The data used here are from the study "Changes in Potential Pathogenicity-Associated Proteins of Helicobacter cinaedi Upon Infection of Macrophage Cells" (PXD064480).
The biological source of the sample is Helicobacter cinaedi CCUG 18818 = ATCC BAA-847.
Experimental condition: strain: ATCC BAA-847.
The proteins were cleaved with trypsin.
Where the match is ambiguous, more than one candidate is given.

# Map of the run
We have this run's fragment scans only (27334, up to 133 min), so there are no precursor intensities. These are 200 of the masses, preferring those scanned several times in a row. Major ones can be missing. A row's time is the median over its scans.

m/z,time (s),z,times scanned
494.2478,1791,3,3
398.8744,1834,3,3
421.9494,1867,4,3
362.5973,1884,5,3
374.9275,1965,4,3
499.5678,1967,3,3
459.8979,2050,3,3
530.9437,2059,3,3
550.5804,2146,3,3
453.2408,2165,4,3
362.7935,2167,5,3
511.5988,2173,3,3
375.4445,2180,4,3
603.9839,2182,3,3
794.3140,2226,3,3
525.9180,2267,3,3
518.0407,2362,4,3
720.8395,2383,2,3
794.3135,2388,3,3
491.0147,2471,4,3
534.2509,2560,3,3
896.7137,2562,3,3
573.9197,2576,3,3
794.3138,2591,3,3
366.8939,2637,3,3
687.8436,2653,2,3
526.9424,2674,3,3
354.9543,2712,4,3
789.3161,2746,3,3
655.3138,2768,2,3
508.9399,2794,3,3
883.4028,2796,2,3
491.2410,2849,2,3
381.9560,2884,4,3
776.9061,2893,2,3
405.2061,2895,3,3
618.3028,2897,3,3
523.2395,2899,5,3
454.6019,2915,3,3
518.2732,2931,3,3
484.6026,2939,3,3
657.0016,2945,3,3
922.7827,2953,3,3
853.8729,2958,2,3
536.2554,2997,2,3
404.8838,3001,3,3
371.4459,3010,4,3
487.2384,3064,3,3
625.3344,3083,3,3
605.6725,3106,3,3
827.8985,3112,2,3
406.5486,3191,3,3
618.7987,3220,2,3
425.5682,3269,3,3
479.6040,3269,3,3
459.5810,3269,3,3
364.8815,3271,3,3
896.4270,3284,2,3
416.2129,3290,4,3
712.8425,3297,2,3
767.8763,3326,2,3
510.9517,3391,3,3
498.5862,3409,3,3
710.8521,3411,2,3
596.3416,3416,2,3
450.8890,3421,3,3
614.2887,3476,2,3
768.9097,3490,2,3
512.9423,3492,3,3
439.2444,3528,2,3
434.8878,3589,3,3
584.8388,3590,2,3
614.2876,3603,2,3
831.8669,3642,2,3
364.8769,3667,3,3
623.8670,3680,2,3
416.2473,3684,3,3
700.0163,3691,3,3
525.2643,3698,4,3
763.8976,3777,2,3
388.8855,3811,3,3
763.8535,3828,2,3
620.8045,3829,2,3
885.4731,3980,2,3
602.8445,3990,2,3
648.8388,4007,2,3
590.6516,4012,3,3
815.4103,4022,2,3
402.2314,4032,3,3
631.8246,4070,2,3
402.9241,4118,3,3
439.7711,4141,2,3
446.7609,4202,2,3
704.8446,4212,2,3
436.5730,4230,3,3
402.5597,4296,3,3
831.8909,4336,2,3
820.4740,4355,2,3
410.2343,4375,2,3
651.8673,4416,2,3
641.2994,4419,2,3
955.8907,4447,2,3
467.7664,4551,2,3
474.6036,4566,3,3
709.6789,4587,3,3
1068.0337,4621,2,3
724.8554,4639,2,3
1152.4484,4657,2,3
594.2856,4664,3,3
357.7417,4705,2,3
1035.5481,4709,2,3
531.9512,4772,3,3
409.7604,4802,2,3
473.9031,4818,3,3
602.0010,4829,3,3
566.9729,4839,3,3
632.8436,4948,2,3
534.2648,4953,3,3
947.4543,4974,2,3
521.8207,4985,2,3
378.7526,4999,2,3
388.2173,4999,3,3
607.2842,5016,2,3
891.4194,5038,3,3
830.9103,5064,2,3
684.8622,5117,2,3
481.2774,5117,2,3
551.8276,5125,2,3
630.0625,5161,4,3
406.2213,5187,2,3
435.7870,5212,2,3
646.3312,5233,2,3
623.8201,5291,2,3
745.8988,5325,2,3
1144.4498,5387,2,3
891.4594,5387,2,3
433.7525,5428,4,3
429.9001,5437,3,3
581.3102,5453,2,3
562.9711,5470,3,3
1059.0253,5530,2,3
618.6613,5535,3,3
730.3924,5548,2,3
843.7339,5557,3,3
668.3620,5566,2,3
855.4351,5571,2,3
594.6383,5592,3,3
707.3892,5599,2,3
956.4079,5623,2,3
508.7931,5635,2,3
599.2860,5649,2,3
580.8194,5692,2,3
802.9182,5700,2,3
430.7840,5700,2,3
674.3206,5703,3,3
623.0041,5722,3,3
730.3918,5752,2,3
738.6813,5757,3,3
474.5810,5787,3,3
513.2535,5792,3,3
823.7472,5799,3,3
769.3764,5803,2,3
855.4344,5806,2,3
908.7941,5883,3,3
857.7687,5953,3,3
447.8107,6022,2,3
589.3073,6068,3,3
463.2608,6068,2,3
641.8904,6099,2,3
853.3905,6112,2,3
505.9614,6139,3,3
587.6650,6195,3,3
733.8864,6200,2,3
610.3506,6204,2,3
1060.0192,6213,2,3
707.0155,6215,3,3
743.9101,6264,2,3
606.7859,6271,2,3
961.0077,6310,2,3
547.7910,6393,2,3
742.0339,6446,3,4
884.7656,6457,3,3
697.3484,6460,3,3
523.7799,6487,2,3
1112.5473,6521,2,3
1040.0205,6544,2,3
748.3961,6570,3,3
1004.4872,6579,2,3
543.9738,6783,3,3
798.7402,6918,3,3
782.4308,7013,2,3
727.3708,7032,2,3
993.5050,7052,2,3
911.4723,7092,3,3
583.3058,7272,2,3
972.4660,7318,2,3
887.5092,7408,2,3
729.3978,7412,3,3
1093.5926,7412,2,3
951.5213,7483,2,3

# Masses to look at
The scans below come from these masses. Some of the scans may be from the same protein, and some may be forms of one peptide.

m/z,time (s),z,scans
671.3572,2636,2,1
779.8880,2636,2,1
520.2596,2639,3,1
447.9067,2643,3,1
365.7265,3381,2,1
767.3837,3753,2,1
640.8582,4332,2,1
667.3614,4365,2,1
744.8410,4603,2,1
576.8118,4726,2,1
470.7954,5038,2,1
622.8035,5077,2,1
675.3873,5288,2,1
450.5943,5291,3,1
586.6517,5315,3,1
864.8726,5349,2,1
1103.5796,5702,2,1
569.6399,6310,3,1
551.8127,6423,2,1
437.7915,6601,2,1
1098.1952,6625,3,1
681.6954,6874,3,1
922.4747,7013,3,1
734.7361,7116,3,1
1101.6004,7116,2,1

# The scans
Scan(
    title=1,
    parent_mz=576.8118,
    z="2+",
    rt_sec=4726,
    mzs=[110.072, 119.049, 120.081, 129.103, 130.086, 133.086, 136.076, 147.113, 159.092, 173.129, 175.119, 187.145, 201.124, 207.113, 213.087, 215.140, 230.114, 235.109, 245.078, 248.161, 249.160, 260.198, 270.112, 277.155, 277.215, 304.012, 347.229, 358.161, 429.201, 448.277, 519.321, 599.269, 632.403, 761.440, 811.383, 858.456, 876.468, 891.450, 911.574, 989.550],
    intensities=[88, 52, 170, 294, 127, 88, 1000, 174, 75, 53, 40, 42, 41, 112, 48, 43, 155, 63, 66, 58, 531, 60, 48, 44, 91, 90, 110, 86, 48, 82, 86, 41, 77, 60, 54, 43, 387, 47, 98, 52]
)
Best match: YIDELATSLK
Reliability: 99%
Source protein: Chaperone protein ClpB (clpB, A0AAI8MQ63)
Labelled peaks: 129.103 -> y1-H2O, 130.086 -> y1-NH3, 136.076 -> immonium Y, 147.113 -> y1, 173.129 -> int. SL-CO, 201.124 -> int. SL, 245.078 -> int. DE, 249.160 -> a2, 260.198 -> y2, 277.155 -> b2, 347.229 -> y3, 358.161 -> int. IDE, 429.201 -> int. DELA, 448.277 -> y4, 632.403 -> y6, 761.440 -> y7, 858.456 -> y8-H2O, 876.468 -> y8, 989.550 -> y9

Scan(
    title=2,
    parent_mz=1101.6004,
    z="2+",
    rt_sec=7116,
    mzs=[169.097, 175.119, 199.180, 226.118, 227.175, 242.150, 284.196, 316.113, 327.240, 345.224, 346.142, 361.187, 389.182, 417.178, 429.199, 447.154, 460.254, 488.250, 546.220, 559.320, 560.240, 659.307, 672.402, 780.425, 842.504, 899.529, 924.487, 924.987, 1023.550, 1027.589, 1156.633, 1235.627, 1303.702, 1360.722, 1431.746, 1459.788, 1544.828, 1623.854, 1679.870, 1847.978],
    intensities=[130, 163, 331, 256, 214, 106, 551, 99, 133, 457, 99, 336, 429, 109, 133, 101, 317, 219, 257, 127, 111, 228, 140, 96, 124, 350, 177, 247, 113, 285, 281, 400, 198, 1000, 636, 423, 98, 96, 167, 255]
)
Best match: LIGAPAGYVGFEQGGLLVDAVR
Reliability: 99%
Source protein: Chaperone protein ClpB (clpB, A0AAI8MQ63)
Labelled peaks: 169.097 -> int. AP, 175.119 -> y1, 199.180 -> a2, 226.118 -> int. GAP, 227.175 -> b2, 242.150 -> int. IGA, 284.196 -> b3, 345.224 -> y3, 389.182 -> int. PAGY, 460.254 -> y4, 488.250 -> int. PAGYV, 559.320 -> y5, 672.402 -> y6, 842.504 -> y8, 899.529 -> y9, 924.487 -> y18²⁺, 924.987 -> y18²⁺ iso1, 1027.589 -> y10, 1156.633 -> y11, 1303.702 -> y12, 1360.722 -> y13, 1459.788 -> y14, 1679.870 -> y16, 1847.978 -> y18

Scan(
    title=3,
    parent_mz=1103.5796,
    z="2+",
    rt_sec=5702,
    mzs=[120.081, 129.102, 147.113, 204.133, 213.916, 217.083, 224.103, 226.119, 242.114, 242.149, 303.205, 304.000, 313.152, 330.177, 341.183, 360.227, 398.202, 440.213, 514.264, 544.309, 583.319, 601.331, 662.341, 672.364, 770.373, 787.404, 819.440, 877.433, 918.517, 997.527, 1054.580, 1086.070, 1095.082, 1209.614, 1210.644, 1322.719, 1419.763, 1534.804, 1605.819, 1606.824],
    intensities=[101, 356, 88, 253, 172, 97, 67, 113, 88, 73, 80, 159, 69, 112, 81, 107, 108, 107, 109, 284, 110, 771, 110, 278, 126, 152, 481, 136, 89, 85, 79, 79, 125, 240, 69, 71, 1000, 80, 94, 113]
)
Best match: AGLSESNKPIGSFVFAGPSGVGK
Reliability: 99%
Source protein: Chaperone protein ClpB (clpB, A0AAI8MQ63)
Labelled peaks: 120.081 -> immonium F, 129.102 -> y1-H2O, 147.113 -> y1, 204.133 -> y2, 217.083 -> int. SE, 224.103 -> int. GPS-H2O, 226.119 -> int. AGP, 242.114 -> int. GPS, 242.149 -> b3, 303.205 -> y3, 313.152 -> int. AGPS, 330.177 -> int. SNK, 341.183 -> int. PSGV, 360.227 -> y4, 398.202 -> int. PSGVG, 440.213 -> b5-H2O, 544.309 -> y6, 583.319 -> y7-H2O, 601.331 -> y7, 672.364 -> y8, 770.373 -> b8-NH3, 787.404 -> b8, 819.440 -> y9, 918.517 -> y10, 997.527 -> b10, 1095.082 -> precursor-NH3²⁺, 1209.614 -> y13, 1322.719 -> y14, 1419.763 -> y15, 1534.804 -> b15, 1605.819 -> b16, 1606.824 -> b16 iso1

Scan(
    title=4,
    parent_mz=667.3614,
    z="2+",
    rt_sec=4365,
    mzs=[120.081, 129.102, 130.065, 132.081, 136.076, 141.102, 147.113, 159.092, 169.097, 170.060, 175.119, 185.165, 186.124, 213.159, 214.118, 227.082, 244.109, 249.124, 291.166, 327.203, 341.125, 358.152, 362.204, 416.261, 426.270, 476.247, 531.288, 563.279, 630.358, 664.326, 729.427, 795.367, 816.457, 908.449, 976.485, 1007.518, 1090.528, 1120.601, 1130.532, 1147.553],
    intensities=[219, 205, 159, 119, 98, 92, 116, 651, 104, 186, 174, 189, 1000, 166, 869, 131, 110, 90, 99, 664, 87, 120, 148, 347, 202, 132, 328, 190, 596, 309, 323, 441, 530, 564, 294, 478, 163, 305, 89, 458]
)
Best match: NVIVIMTSNAGSK
Reliability: 99%
Source protein: Chaperone protein ClpB (clpB, A0AAI8MQ63)
Labelled peaks: 129.102 -> y1-H2O, 147.113 -> y1, 185.165 -> int. VI-CO, 186.124 -> a2, 213.159 -> int. VI, 214.118 -> b2, 291.166 -> y3, 327.203 -> b3, 362.204 -> y4, 426.270 -> b4, 476.247 -> y5, 563.279 -> y6, 664.326 -> y7, 795.367 -> y8, 908.449 -> y9, 1007.518 -> y10, 1120.601 -> y11
Likely also present: WGNC(cam)SVVDQIR [z=2] - 175.119 -> y1, 244.109 -> b2, 358.152 -> b3, 416.261 -> y3, 531.288 -> y4, 630.358 -> y5, 729.427 -> y6, 816.457 -> y7, 976.485 -> y8, 1090.528 -> y9, 1147.553 -> y10

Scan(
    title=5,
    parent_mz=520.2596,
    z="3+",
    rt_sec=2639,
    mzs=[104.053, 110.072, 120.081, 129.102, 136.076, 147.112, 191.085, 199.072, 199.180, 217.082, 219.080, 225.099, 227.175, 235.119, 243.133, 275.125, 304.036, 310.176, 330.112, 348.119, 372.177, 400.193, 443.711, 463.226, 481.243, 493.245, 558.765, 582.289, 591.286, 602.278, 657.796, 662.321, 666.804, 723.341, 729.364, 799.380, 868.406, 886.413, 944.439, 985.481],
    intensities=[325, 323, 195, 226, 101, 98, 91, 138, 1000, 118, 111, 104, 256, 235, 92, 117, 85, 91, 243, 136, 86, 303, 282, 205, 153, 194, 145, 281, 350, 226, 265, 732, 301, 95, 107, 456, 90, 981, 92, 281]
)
Best match: IIESMVSHAQSSNR
Reliability: 99%
Source protein: Chaperone protein ClpB (clpB, A0AAI8MQ63)
Labelled peaks: 104.053 -> immonium M, 110.072 -> immonium H, 191.085 -> int. SM-CO, 199.072 -> int. ES-H2O, 199.180 -> a2, 217.082 -> int. ES, 219.080 -> int. SM, 225.099 -> int. SH, 227.175 -> b2, 243.133 -> int. IE, 400.193 -> y7²⁺, 443.711 -> y8²⁺, 463.226 -> y4, 493.245 -> y9²⁺, 558.765 -> y10²⁺, 591.286 -> y5, 602.278 -> y11²⁺, 657.796 -> y12-H2O²⁺, 662.321 -> y6, 666.804 -> y12²⁺, 723.341 -> y13²⁺, 799.380 -> y7, 868.406 -> y8-H2O, 886.413 -> y8, 985.481 -> y9

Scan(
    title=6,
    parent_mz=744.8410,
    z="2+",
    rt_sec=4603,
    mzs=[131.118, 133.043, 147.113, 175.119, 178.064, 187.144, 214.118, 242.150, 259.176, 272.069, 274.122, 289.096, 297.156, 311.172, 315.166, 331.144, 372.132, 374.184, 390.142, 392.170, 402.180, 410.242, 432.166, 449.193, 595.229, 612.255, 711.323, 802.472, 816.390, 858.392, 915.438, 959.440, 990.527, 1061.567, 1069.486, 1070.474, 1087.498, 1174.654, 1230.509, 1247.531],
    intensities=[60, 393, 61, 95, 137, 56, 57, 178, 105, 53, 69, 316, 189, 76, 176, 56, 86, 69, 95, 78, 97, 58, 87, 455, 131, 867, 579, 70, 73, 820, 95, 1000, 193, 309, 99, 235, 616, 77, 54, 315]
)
Best match: unknown

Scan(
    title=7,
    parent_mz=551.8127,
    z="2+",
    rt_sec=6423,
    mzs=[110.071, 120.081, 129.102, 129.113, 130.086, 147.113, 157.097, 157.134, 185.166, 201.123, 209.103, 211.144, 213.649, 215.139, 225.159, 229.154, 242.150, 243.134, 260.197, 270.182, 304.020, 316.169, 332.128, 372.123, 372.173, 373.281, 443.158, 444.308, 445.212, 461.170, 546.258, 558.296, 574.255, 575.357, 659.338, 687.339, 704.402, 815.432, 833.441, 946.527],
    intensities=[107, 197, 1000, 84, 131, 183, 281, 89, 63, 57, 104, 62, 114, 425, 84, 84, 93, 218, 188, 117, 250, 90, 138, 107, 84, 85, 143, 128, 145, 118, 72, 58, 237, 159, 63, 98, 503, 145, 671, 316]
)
Best match: GVLEEMALIK
Reliability: 99%
Source protein: Chaperone protein ClpB (clpB, A0AAI8MQ63)
Labelled peaks: 129.102 -> a2, 130.086 -> y1-NH3, 147.113 -> y1, 157.097 -> b2, 215.139 -> int. LE-CO, 243.134 -> int. LE, 260.197 -> y2, 270.182 -> b3, 316.169 -> int. MAL, 332.128 -> int. EMA, 373.281 -> y3, 445.212 -> int. EMAL, 461.170 -> int. EEMA, 575.357 -> y5, 704.402 -> y6, 815.432 -> y7-H2O, 833.441 -> y7, 946.527 -> y8

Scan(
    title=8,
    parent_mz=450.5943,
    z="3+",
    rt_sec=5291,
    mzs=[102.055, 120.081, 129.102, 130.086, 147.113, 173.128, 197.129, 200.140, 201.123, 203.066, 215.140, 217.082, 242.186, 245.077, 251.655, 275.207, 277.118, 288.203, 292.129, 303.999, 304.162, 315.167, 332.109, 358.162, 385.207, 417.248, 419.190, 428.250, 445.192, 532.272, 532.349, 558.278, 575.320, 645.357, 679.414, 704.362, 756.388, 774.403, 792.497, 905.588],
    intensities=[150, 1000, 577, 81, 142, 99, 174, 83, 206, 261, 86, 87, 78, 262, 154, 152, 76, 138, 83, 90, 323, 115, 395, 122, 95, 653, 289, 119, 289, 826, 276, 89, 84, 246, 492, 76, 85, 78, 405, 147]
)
Best match: LSDEILFGSLKK
Reliability: 99%
Source protein: Chaperone protein ClpB (clpB, A0AAI8MQ63)
Labelled peaks: 102.055 -> immonium E, 120.081 -> immonium F, 129.102 -> y1-H2O, 130.086 -> y1-NH3, 147.113 -> y1, 173.128 -> a2, 201.123 -> b2, 275.207 -> y2, 292.129 -> int. FGS, 332.109 -> int. SDE, 358.162 -> int. DEI, 445.192 -> b4, 532.349 -> y5, 558.278 -> b5, 679.414 -> y6, 792.497 -> y7, 905.588 -> y8
Likely also present: AKDIFEIDERI [z=3] - 200.140 -> b2, 288.203 -> y2, 315.167 -> b3, 417.248 -> y3, 428.250 -> b4, 532.272 -> y4, 575.320 -> b5, 645.357 -> y5, 704.362 -> b6, 774.403 -> y6

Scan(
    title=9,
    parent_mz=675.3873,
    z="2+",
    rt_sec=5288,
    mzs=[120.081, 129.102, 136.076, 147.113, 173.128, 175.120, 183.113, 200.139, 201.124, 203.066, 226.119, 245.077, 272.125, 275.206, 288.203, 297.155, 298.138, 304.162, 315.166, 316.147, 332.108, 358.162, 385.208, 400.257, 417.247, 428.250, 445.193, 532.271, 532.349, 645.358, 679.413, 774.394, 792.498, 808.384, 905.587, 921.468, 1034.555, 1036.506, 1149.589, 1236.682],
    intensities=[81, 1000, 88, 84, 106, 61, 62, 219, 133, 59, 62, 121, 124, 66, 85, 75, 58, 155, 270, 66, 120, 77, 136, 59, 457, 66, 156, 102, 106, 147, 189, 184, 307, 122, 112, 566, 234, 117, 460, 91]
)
The same neutral mass as scan 8, in a different charge state and at about the same time. Shared peaks include that scan's b2, b4, y1, y2, y5, y6, y7 and y8.
Best match: LSDEILFGSLKK
Reliability: 99%
Source protein: Chaperone protein ClpB (clpB, A0AAI8MQ63)
Labelled peaks: 120.081 -> immonium F, 129.102 -> y1-H2O, 147.113 -> y1, 173.128 -> a2, 183.113 -> b2-H2O, 201.124 -> b2, 275.206 -> y2, 298.138 -> b3-H2O, 316.147 -> b3, 332.108 -> int. SDE, 358.162 -> int. DEI, 445.193 -> b4, 532.349 -> y5, 679.413 -> y6, 792.498 -> y7, 905.587 -> y8, 1236.682 -> y11
Likely also present: AKDIFEIDERI [z=2] - 200.139 -> b2, 288.203 -> y2, 315.166 -> b3, 417.247 -> y3, 428.250 -> b4, 532.271 -> y4, 645.358 -> y5, 774.394 -> y6, 921.468 -> y7, 1034.555 -> y8

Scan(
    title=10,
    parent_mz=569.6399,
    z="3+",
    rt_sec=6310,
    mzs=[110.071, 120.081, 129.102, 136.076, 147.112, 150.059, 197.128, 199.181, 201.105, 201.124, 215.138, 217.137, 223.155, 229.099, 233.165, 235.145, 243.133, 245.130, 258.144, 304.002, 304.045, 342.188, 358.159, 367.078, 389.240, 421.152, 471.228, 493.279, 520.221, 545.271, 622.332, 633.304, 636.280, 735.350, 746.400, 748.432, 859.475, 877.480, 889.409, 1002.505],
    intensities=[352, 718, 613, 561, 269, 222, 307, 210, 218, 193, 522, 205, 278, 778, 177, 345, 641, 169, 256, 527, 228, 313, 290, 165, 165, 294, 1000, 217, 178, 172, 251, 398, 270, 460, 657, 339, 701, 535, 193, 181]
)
Best match: KSPYC(cam)VLLLDEIEK
Reliability: 99%
Source protein: Chaperone protein ClpB (clpB, A0AAI8MQ63)
Labelled peaks: 129.102 -> y1-H2O, 136.076 -> immonium Y, 147.112 -> y1, 258.144 -> y2-H2O, 358.159 -> int. LDE, 389.240 -> y3, 421.152 -> int. PYC(cam), 520.221 -> int. PYC(cam)V, 633.304 -> y5, 636.280 -> b5, 735.350 -> b6, 746.400 -> y6, 859.475 -> y7

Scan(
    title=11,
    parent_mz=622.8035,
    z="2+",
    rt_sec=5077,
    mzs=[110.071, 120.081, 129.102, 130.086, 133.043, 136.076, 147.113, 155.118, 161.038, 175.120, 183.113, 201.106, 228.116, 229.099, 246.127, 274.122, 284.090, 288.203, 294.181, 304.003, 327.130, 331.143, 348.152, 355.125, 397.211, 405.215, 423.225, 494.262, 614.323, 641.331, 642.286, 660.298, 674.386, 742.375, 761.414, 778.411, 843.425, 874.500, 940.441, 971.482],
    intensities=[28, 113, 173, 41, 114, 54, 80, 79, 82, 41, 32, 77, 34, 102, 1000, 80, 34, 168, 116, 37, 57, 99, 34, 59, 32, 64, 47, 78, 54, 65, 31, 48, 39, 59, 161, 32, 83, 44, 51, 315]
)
Best match: C(cam)IGATTFAEFK
Reliability: 99%
Source protein: Chaperone protein ClpB (clpB, A0AAI8MQ63)
Labelled peaks: 120.081 -> immonium F, 129.102 -> y1-H2O, 130.086 -> y1-NH3, 133.043 -> a1, 147.113 -> y1, 246.127 -> a2, 274.122 -> b2, 294.181 -> y2, 331.143 -> b3, 348.152 -> int. FAE, 405.215 -> y3-H2O, 423.225 -> y3, 494.262 -> y4, 641.331 -> y5, 742.375 -> y6, 843.425 -> y7, 971.482 -> y9

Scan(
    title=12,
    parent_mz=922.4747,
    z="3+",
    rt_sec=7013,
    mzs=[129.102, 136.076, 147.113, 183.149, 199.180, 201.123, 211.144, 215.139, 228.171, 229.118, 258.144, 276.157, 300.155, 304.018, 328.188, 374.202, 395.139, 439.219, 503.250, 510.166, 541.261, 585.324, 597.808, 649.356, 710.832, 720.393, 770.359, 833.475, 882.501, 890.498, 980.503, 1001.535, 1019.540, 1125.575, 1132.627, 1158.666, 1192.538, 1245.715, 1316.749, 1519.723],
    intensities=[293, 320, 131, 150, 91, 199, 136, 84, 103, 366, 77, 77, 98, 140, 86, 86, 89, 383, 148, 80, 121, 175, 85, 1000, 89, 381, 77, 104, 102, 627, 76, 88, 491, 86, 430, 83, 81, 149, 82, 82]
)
Best match: VEVKEPSLQDC(cam)YAIIEGLAPIYEK via the M+1 peak
Reliability: 99%
Source protein: Chaperone protein ClpB (clpB, A0AAI8MQ63)
Labelled peaks: 129.102 -> y1-H2O, 136.076 -> immonium Y, 147.113 -> y1, 183.149 -> int. PI-CO, 201.123 -> a2, 211.144 -> int. PI, 228.171 -> int. VK, 229.118 -> b2, 258.144 -> y2-H2O, 276.157 -> y2, 300.155 -> int. IEG, 328.188 -> b3, 395.139 -> int. C(cam)YA, 439.219 -> y3, 503.250 -> int. PIYE, 510.166 -> int. DC(cam)YA, 541.261 -> int. PSLQD, 585.324 -> b5, 649.356 -> y5, 720.393 -> y6, 833.475 -> y7, 882.501 -> b8, 890.498 -> y8, 1001.535 -> y9-H2O, 1019.540 -> y9, 1125.575 -> b10, 1132.627 -> y10, 1245.715 -> y11, 1316.749 -> y12, 1519.723 -> b13

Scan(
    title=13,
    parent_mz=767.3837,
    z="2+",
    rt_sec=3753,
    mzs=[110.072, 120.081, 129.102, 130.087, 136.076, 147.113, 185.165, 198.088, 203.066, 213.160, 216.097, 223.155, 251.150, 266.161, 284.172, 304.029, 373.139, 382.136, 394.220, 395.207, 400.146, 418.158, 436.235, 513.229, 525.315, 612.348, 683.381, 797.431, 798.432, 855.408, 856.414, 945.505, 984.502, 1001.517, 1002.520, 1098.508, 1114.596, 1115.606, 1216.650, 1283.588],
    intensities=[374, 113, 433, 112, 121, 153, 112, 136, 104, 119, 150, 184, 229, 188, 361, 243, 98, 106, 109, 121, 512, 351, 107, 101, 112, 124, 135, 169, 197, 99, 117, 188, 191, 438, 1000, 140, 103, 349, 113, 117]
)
Best match: DSNTLGFNASLQHK via the M+2 peak
Reliability: 99%
Source protein: Chaperone protein ClpB (clpB, A0AAI8MQ63)
Labelled peaks: 110.072 -> immonium H, 120.081 -> immonium F, 129.102 -> y1-H2O, 130.087 -> y1-NH3, 147.113 -> y1, 198.088 -> int. NT-H2O, 203.066 -> b2, 216.097 -> int. NT, 266.161 -> y2-H2O, 284.172 -> y2, 394.220 -> y3-H2O, 395.207 -> y3-NH3, 400.146 -> b4-H2O, 418.158 -> b4, 513.229 -> b5-H2O, 525.315 -> y4, 612.348 -> y5, 683.381 -> y6, 797.431 -> y7, 798.432 -> y7 iso1, 1001.517 -> y9, 1002.520 -> y9 iso1, 1114.596 -> y10, 1115.606 -> y10 iso1

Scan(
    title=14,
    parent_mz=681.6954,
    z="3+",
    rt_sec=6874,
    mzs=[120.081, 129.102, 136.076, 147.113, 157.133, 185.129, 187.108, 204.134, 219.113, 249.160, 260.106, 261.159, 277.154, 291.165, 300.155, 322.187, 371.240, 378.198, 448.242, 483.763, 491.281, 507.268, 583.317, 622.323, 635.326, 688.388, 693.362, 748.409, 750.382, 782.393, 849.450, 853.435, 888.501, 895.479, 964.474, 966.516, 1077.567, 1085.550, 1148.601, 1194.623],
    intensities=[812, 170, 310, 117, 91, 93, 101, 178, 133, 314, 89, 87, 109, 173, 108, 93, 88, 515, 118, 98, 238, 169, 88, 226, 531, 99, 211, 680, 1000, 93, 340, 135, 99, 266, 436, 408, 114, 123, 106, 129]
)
Best match: ALHNAQIFALDVGAMISGSK
Reliability: 99%
Source protein: Chaperone protein ClpB (clpB, A0AAI8MQ63)
Labelled peaks: 120.081 -> immonium F, 129.102 -> y1-H2O, 147.113 -> y1, 157.133 -> a2, 185.129 -> b2, 219.113 -> int. FA, 260.106 -> int. GAM, 261.159 -> int. IF, 291.165 -> y3, 300.155 -> int. ALD, 322.187 -> b3, 378.198 -> y4, 448.242 -> b8²⁺, 483.763 -> b9²⁺, 491.281 -> y5, 507.268 -> b5, 622.323 -> y6, 635.326 -> b6, 693.362 -> y7, 748.409 -> b7, 750.382 -> y8, 849.450 -> y9, 895.479 -> b8, 964.474 -> y10, 966.516 -> b9, 1077.567 -> y11, 1148.601 -> y12, 1194.623 -> b11

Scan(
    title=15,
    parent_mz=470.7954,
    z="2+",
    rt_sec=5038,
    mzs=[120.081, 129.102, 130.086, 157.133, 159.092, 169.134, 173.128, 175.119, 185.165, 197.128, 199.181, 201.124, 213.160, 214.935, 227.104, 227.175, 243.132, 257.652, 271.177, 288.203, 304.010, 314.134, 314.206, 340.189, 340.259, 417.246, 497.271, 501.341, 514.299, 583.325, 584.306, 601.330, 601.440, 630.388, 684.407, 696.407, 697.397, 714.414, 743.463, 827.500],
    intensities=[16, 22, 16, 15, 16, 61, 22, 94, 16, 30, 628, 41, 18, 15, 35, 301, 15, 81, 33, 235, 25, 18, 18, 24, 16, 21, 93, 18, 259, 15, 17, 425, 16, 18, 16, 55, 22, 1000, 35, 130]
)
Best match: LLLSPELR
Reliability: 99%
Source protein: Chaperone protein ClpB (clpB, A0AAI8MQ63)
Labelled peaks: 173.128 -> int. LS-CO, 175.119 -> y1, 199.181 -> a2, 201.124 -> int. LS, 227.104 -> int. PE, 227.175 -> b2, 243.132 -> int. EL, 257.652 -> y4²⁺, 271.177 -> y2-NH3, 288.203 -> y2, 314.134 -> int. SPE, 314.206 -> int. LLS, 340.189 -> int. PEL, 340.259 -> b3, 417.246 -> y3, 497.271 -> y4-NH3, 514.299 -> y4, 583.325 -> y5-H2O, 584.306 -> y5-NH3, 601.330 -> y5, 696.407 -> y6-H2O, 714.414 -> y6, 827.500 -> y7

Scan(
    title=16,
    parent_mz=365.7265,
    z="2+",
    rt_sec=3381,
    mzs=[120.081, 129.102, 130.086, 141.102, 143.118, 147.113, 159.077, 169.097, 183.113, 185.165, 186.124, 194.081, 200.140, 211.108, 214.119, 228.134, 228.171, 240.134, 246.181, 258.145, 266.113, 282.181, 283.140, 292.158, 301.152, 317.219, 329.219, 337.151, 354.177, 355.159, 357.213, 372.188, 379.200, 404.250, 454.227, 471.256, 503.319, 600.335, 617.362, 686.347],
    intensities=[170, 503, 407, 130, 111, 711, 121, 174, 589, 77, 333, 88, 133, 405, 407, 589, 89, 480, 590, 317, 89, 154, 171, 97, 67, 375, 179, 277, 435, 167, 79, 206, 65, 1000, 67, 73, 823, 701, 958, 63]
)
Best match: LGGVIGSK
Reliability: 98%
Source protein: Uncharacterized protein (HCBAA847_1879, A0AAI8MNZ6)
Labelled peaks: 129.102 -> y1-H2O, 130.086 -> y1-NH3, 143.118 -> a2, 147.113 -> y1, 200.140 -> a3, 214.119 -> int. GGV, 228.134 -> b3, 240.134 -> int. IGS-H2O, 258.145 -> int. IGS, 357.213 -> precursor-NH3²⁺, 404.250 -> y4, 503.319 -> y5, 600.335 -> y7-NH3, 617.362 -> y7

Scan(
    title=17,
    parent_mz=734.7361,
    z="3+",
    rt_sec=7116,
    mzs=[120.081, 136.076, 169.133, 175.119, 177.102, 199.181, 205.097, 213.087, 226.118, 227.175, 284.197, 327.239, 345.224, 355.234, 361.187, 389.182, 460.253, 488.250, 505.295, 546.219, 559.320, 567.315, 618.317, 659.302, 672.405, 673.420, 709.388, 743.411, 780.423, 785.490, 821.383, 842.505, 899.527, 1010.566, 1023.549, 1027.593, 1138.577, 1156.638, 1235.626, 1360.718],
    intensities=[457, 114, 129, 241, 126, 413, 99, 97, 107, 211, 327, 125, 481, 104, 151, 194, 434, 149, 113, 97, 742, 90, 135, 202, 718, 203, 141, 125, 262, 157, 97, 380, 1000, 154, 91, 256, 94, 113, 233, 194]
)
The same neutral mass as scan 2, at another charge and at about the same time. Shared peaks include scan 2's y4, y5, y6, y8, y9, y10, y11 and y13.
Best match: LIGAPAGYVGFEQGGLLVDAVR
Reliability: 99%
Source protein: Chaperone protein ClpB (clpB, A0AAI8MQ63)
Labelled peaks: 120.081 -> immonium F, 136.076 -> immonium Y, 175.119 -> y1, 177.102 -> int. GF-CO, 199.181 -> a2, 205.097 -> int. GF, 226.118 -> int. GAP, 227.175 -> b2, 284.197 -> b3, 327.239 -> a4, 345.224 -> y3, 355.234 -> b4, 389.182 -> int. PAGY, 460.253 -> y4, 488.250 -> int. PAGYV, 505.295 -> y10-H2O²⁺, 559.320 -> y5, 672.405 -> y6, 743.411 -> b8, 785.490 -> y7, 842.505 -> y8, 899.527 -> y9, 1010.566 -> y10-NH3, 1027.593 -> y10, 1156.638 -> y11, 1360.718 -> y13
Likely also present: IEADMVIPVPDSGVAAALGYSK [z=3] - 567.315 -> y5, 659.302 -> b6, 709.388 -> y7, 780.423 -> y8, 1023.549 -> y11, 1138.577 -> y12, 1235.626 -> y13

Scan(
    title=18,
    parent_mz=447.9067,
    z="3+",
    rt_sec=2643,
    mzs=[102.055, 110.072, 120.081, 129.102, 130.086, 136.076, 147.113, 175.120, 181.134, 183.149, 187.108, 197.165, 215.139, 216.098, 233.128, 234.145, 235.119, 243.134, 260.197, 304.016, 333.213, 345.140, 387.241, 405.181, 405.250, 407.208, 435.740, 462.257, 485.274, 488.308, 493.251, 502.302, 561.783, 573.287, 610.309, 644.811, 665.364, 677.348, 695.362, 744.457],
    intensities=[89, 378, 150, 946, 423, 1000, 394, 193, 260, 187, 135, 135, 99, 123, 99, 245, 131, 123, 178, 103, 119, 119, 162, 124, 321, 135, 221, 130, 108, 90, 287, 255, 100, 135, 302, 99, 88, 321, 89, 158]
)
Best match: KYIPYSQEVSK
Reliability: 99%
Source protein: Chaperone protein ClpB (clpB, A0AAI8MQ63)
Labelled peaks: 102.055 -> immonium E, 129.102 -> y1-H2O, 130.086 -> y1-NH3, 136.076 -> immonium Y, 147.113 -> y1, 187.108 -> int. VS, 216.098 -> int. SQ, 234.145 -> y2, 333.213 -> y3, 345.140 -> int. SQE, 387.241 -> b3-H2O, 405.250 -> b3, 462.257 -> y4, 485.274 -> b4-NH3, 502.302 -> b4, 573.287 -> y5-NH3, 665.364 -> b5, 677.348 -> y6

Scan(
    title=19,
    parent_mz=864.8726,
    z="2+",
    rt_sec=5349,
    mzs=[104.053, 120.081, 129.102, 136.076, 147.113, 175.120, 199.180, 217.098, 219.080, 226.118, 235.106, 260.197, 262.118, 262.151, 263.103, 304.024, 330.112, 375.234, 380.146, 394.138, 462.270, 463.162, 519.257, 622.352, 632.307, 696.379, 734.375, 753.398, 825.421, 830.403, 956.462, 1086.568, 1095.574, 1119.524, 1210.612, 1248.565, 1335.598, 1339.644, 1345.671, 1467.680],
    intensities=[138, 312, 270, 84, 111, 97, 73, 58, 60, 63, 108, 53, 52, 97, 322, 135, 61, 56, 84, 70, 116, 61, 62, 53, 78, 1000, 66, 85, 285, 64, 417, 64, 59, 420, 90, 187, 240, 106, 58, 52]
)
Best match: FDMSEYMEPHSISR
Reliability: 99%
Source protein: Chaperone protein ClpB (clpB, A0AAI8MQ63)
Labelled peaks: 104.053 -> immonium M, 120.081 -> immonium F, 136.076 -> immonium Y, 175.120 -> y1, 219.080 -> int. MS, 235.106 -> a2, 262.151 -> y2, 263.103 -> b2, 375.234 -> y3, 380.146 -> int. SEY, 462.270 -> y4, 463.162 -> b4-H2O, 696.379 -> y6, 825.421 -> y7, 956.462 -> y8, 1119.524 -> y9, 1248.565 -> y10, 1335.598 -> y11

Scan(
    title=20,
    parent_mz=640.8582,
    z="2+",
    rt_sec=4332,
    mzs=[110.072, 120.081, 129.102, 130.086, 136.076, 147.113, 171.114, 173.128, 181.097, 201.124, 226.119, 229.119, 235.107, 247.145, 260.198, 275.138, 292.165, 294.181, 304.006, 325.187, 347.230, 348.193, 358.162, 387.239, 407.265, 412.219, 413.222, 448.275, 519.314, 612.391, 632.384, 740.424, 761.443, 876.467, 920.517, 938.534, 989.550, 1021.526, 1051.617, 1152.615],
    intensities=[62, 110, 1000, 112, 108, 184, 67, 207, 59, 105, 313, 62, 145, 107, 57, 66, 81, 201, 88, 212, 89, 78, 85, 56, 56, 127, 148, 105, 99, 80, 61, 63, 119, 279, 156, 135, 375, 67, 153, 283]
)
Compared with scan 1, the neutral mass is about 128.09 Da heavier. Recurring here: scan 1's y1, y2, y3, y4, y7, y8 and y9.
Best match: KYIDELATSLK
Reliability: 99%
Source protein: Chaperone protein ClpB (clpB, A0AAI8MQ63)
Labelled peaks: 129.102 -> y1-H2O, 130.086 -> y1-NH3, 136.076 -> immonium Y, 147.113 -> y1, 260.198 -> y2, 275.138 -> b2-NH3, 292.165 -> b2, 347.230 -> y3, 358.162 -> int. IDE, 387.239 -> b3-H2O, 448.275 -> y4, 519.314 -> y5, 761.443 -> y7, 876.467 -> y8, 989.550 -> y9, 1021.526 -> b9, 1152.615 -> y10

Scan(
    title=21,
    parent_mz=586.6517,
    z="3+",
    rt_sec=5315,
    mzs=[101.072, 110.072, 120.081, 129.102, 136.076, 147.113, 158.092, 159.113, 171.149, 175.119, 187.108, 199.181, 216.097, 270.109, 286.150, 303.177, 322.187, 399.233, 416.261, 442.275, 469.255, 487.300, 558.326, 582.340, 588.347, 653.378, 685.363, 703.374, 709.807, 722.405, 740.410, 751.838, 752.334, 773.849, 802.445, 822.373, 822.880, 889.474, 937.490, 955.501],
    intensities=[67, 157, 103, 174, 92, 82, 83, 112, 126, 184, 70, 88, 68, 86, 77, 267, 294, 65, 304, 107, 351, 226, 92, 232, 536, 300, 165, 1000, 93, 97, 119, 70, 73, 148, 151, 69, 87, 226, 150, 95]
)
Best match: ALHFLASQSVDTALGAR via the M+1 peak
Reliability: 99%
Source protein: Chaperone protein ClpB (clpB, A0AAI8MQ63)
Labelled peaks: 101.072 -> immonium Q, 110.072 -> immonium H, 120.081 -> immonium F, 158.092 -> y1-NH3, 159.113 -> int. SV-CO, 175.119 -> y1, 187.108 -> int. SV, 216.097 -> int. SQ, 286.150 -> y3-NH3, 303.177 -> y3, 322.187 -> b3, 399.233 -> y4-NH3, 416.261 -> y4, 469.255 -> b4, 487.300 -> y5, 582.340 -> b5, 588.347 -> y6, 653.378 -> b6, 685.363 -> y7-H2O, 703.374 -> y7, 722.405 -> b7-H2O, 740.410 -> b7, 802.445 -> y8, 889.474 -> y9, 937.490 -> b9-H2O, 955.501 -> b9

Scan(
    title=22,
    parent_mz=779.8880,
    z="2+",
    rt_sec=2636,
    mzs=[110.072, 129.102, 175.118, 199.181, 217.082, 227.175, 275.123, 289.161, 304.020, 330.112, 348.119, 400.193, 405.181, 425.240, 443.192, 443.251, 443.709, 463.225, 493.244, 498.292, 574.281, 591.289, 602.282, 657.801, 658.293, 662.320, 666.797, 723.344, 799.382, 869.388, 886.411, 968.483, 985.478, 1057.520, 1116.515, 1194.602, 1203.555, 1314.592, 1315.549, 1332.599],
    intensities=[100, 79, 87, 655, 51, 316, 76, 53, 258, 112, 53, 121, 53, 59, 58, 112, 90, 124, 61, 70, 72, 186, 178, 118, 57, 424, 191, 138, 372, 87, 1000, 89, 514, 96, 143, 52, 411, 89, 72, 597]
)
Same neutral mass as scan 5, in a different charge state and at about the same time. Shared peaks include that scan's y7²⁺, y8, y8²⁺, y9, y9²⁺, y11²⁺, y12²⁺ and y13²⁺.
Best match: IIESMVSHAQSSNR
Reliability: 99%
Source protein: Chaperone protein ClpB (clpB, A0AAI8MQ63)
Labelled peaks: 110.072 -> immonium H, 175.118 -> y1, 199.181 -> a2, 217.082 -> int. ES, 227.175 -> b2, 289.161 -> y2, 330.112 -> int. ESM-H2O, 348.119 -> int. ESM, 400.193 -> y7²⁺, 405.181 -> int. SMVS, 425.240 -> b4-H2O, 443.251 -> b4, 443.709 -> y8²⁺, 463.225 -> y4, 493.244 -> y9²⁺, 574.281 -> b5, 591.289 -> y5, 602.282 -> y11²⁺, 657.801 -> y12-H2O²⁺, 658.293 -> y12-NH3²⁺, 662.320 -> y6, 666.797 -> y12²⁺, 723.344 -> y13²⁺, 799.382 -> y7, 869.388 -> y8-NH3, 886.411 -> y8, 968.483 -> b9, 985.478 -> y9, 1116.515 -> y10, 1203.555 -> y11, 1314.592 -> y12-H2O, 1315.549 -> y12-NH3, 1332.599 -> y12

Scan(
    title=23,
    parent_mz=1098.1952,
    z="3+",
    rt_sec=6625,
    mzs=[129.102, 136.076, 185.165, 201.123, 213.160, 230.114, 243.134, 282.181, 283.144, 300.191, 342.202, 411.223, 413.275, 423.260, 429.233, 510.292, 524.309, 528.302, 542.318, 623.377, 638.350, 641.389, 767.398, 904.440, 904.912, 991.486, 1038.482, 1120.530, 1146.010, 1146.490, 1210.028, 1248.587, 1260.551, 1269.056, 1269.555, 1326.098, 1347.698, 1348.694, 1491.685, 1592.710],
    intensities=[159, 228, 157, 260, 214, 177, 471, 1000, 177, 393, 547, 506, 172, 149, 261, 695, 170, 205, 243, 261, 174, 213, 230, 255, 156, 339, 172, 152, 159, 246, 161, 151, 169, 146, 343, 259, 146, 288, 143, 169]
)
Best match: LSVLEVITQQEQDSQTNEQESHEQSYLK via the M+2 peak
Reliability: 90%
Source protein: Chaperone protein ClpB (clpB, A0AAI8MQ63)
Labelled peaks: 129.102 -> y1-H2O, 136.076 -> immonium Y, 185.165 -> int. VL-CO, 201.123 -> b2, 213.160 -> int. VL, 230.114 -> int. TQ, 243.134 -> int. LE, 282.181 -> b3-H2O, 300.191 -> b3, 342.202 -> int. VLE, 413.275 -> b4, 423.260 -> y3, 429.233 -> int. SVLE, 510.292 -> y4, 524.309 -> b5-H2O, 542.318 -> b5, 623.377 -> b6-H2O, 638.350 -> y5, 641.389 -> b6, 767.398 -> y6, 991.486 -> y8, 1120.530 -> y9, 1210.028 -> y20-NH3²⁺, 1248.587 -> y10, 1260.551 -> y21-NH3²⁺, 1269.056 -> y21²⁺, 1269.555 -> y21²⁺ iso1, 1491.685 -> y12, 1592.710 -> y13

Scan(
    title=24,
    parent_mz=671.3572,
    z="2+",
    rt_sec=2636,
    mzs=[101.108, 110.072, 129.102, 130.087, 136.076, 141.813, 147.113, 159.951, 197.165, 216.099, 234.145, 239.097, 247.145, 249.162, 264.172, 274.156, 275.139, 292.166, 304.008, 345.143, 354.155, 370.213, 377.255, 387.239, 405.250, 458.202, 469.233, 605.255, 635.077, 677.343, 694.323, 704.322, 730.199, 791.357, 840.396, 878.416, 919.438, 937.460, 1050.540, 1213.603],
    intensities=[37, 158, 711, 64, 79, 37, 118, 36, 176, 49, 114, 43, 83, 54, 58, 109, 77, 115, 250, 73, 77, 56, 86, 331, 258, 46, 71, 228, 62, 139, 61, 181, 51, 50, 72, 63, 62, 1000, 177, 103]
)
Same neutral mass as scan 18, at another charge and at about the same time. The peaks in common include that scan's b3, y1, y2 and y6.
Best match: KYIPYSQEVSK
Reliability: 99%
Source protein: Chaperone protein ClpB (clpB, A0AAI8MQ63)
Labelled peaks: 101.108 -> a1, 129.102 -> y1-H2O, 130.087 -> y1-NH3, 136.076 -> immonium Y, 147.113 -> y1, 216.099 -> int. SQ, 234.145 -> y2, 264.172 -> a2, 274.156 -> b2-H2O, 275.139 -> b2-NH3, 292.166 -> b2, 377.255 -> a3, 387.239 -> b3-H2O, 405.250 -> b3, 469.233 -> y8²⁺, 605.255 -> int. PYSQE, 677.343 -> y6, 704.322 -> int. PYSQEV, 840.396 -> y7, 919.438 -> y8-H2O, 937.460 -> y8, 1050.540 -> y9, 1213.603 -> y10

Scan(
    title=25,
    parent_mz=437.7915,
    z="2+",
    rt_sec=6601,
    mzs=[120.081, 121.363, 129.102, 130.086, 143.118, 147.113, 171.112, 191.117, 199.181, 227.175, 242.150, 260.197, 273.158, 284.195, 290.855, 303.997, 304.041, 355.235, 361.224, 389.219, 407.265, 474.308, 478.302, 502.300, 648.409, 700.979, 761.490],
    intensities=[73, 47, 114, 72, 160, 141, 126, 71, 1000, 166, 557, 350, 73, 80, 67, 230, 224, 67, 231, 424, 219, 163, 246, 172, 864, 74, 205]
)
Best match: LLGIAFIK
Reliability: 99%
Source protein: Chaperone protein ClpB (clpB, A0AAI8MQ63)
Labelled peaks: 120.081 -> immonium F, 129.102 -> y1-H2O, 130.086 -> y1-NH3, 143.118 -> int. LG-CO, 147.113 -> y1, 171.112 -> int. LG, 199.181 -> a2, 227.175 -> b2, 242.150 -> int. GIA, 260.197 -> y2, 284.195 -> b3, 355.235 -> int. LGIA, 389.219 -> int. GIAF, 407.265 -> y3, 478.302 -> y4, 648.409 -> y6, 761.490 -> y7

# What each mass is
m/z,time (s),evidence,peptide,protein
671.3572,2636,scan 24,KYIPYSQEVSK,clpB
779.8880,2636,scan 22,IIESMVSHAQSSNR,clpB
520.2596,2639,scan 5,IIESMVSHAQSSNR,clpB
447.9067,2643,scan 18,KYIPYSQEVSK,clpB
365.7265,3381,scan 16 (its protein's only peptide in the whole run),LGGVIGSK,Uncharacterized protein (A0AAI8MNZ6) (rests on one peptide)
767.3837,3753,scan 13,DSNTLGFNASLQHK via the M+2 peak,clpB
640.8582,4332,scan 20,KYIDELATSLK,clpB
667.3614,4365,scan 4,NVIVIMTSNAGSK,clpB
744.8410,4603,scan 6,unknown,-
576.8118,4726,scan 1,YIDELATSLK,clpB
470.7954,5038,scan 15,LLLSPELR,clpB
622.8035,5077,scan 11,C(cam)IGATTFAEFK,clpB
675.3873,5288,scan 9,LSDEILFGSLKK,clpB
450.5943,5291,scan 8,LSDEILFGSLKK,clpB
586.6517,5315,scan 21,ALHFLASQSVDTALGAR via the M+1 peak,clpB
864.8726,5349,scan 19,FDMSEYMEPHSISR,clpB
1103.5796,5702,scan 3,AGLSESNKPIGSFVFAGPSGVGK,clpB
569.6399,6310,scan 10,KSPYC(cam)VLLLDEIEK,clpB
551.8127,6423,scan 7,GVLEEMALIK,clpB
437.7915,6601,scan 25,LLGIAFIK,clpB
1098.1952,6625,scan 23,LSVLEVITQQEQDSQTNEQESHEQSYLK via the M+2 peak,clpB
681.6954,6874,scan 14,ALHNAQIFALDVGAMISGSK,clpB
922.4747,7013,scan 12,VEVKEPSLQDC(cam)YAIIEGLAPIYEK via the M+1 peak,clpB
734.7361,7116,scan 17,LIGAPAGYVGFEQGGLLVDAVR,clpB
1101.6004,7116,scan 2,LIGAPAGYVGFEQGGLLVDAVR,clpB

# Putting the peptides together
- Scans 1, 2, 3, 4, 5, 7, 8, 9, 10, 11, 12, 13, 14, 15, 17, 18, 19, 20, 21, 22, 23, 24 and 25: 19 peptides of Chaperone protein ClpB (clpB, A0AAI8MQ63). These scans cover residues 64-74, 85-98, 130-157, 226-245, 256-265, 305-315, 331-354, 464-486, 496-553, 583-609, 616-623, 646-656, 668-684 and 698-709 of its 750 residues.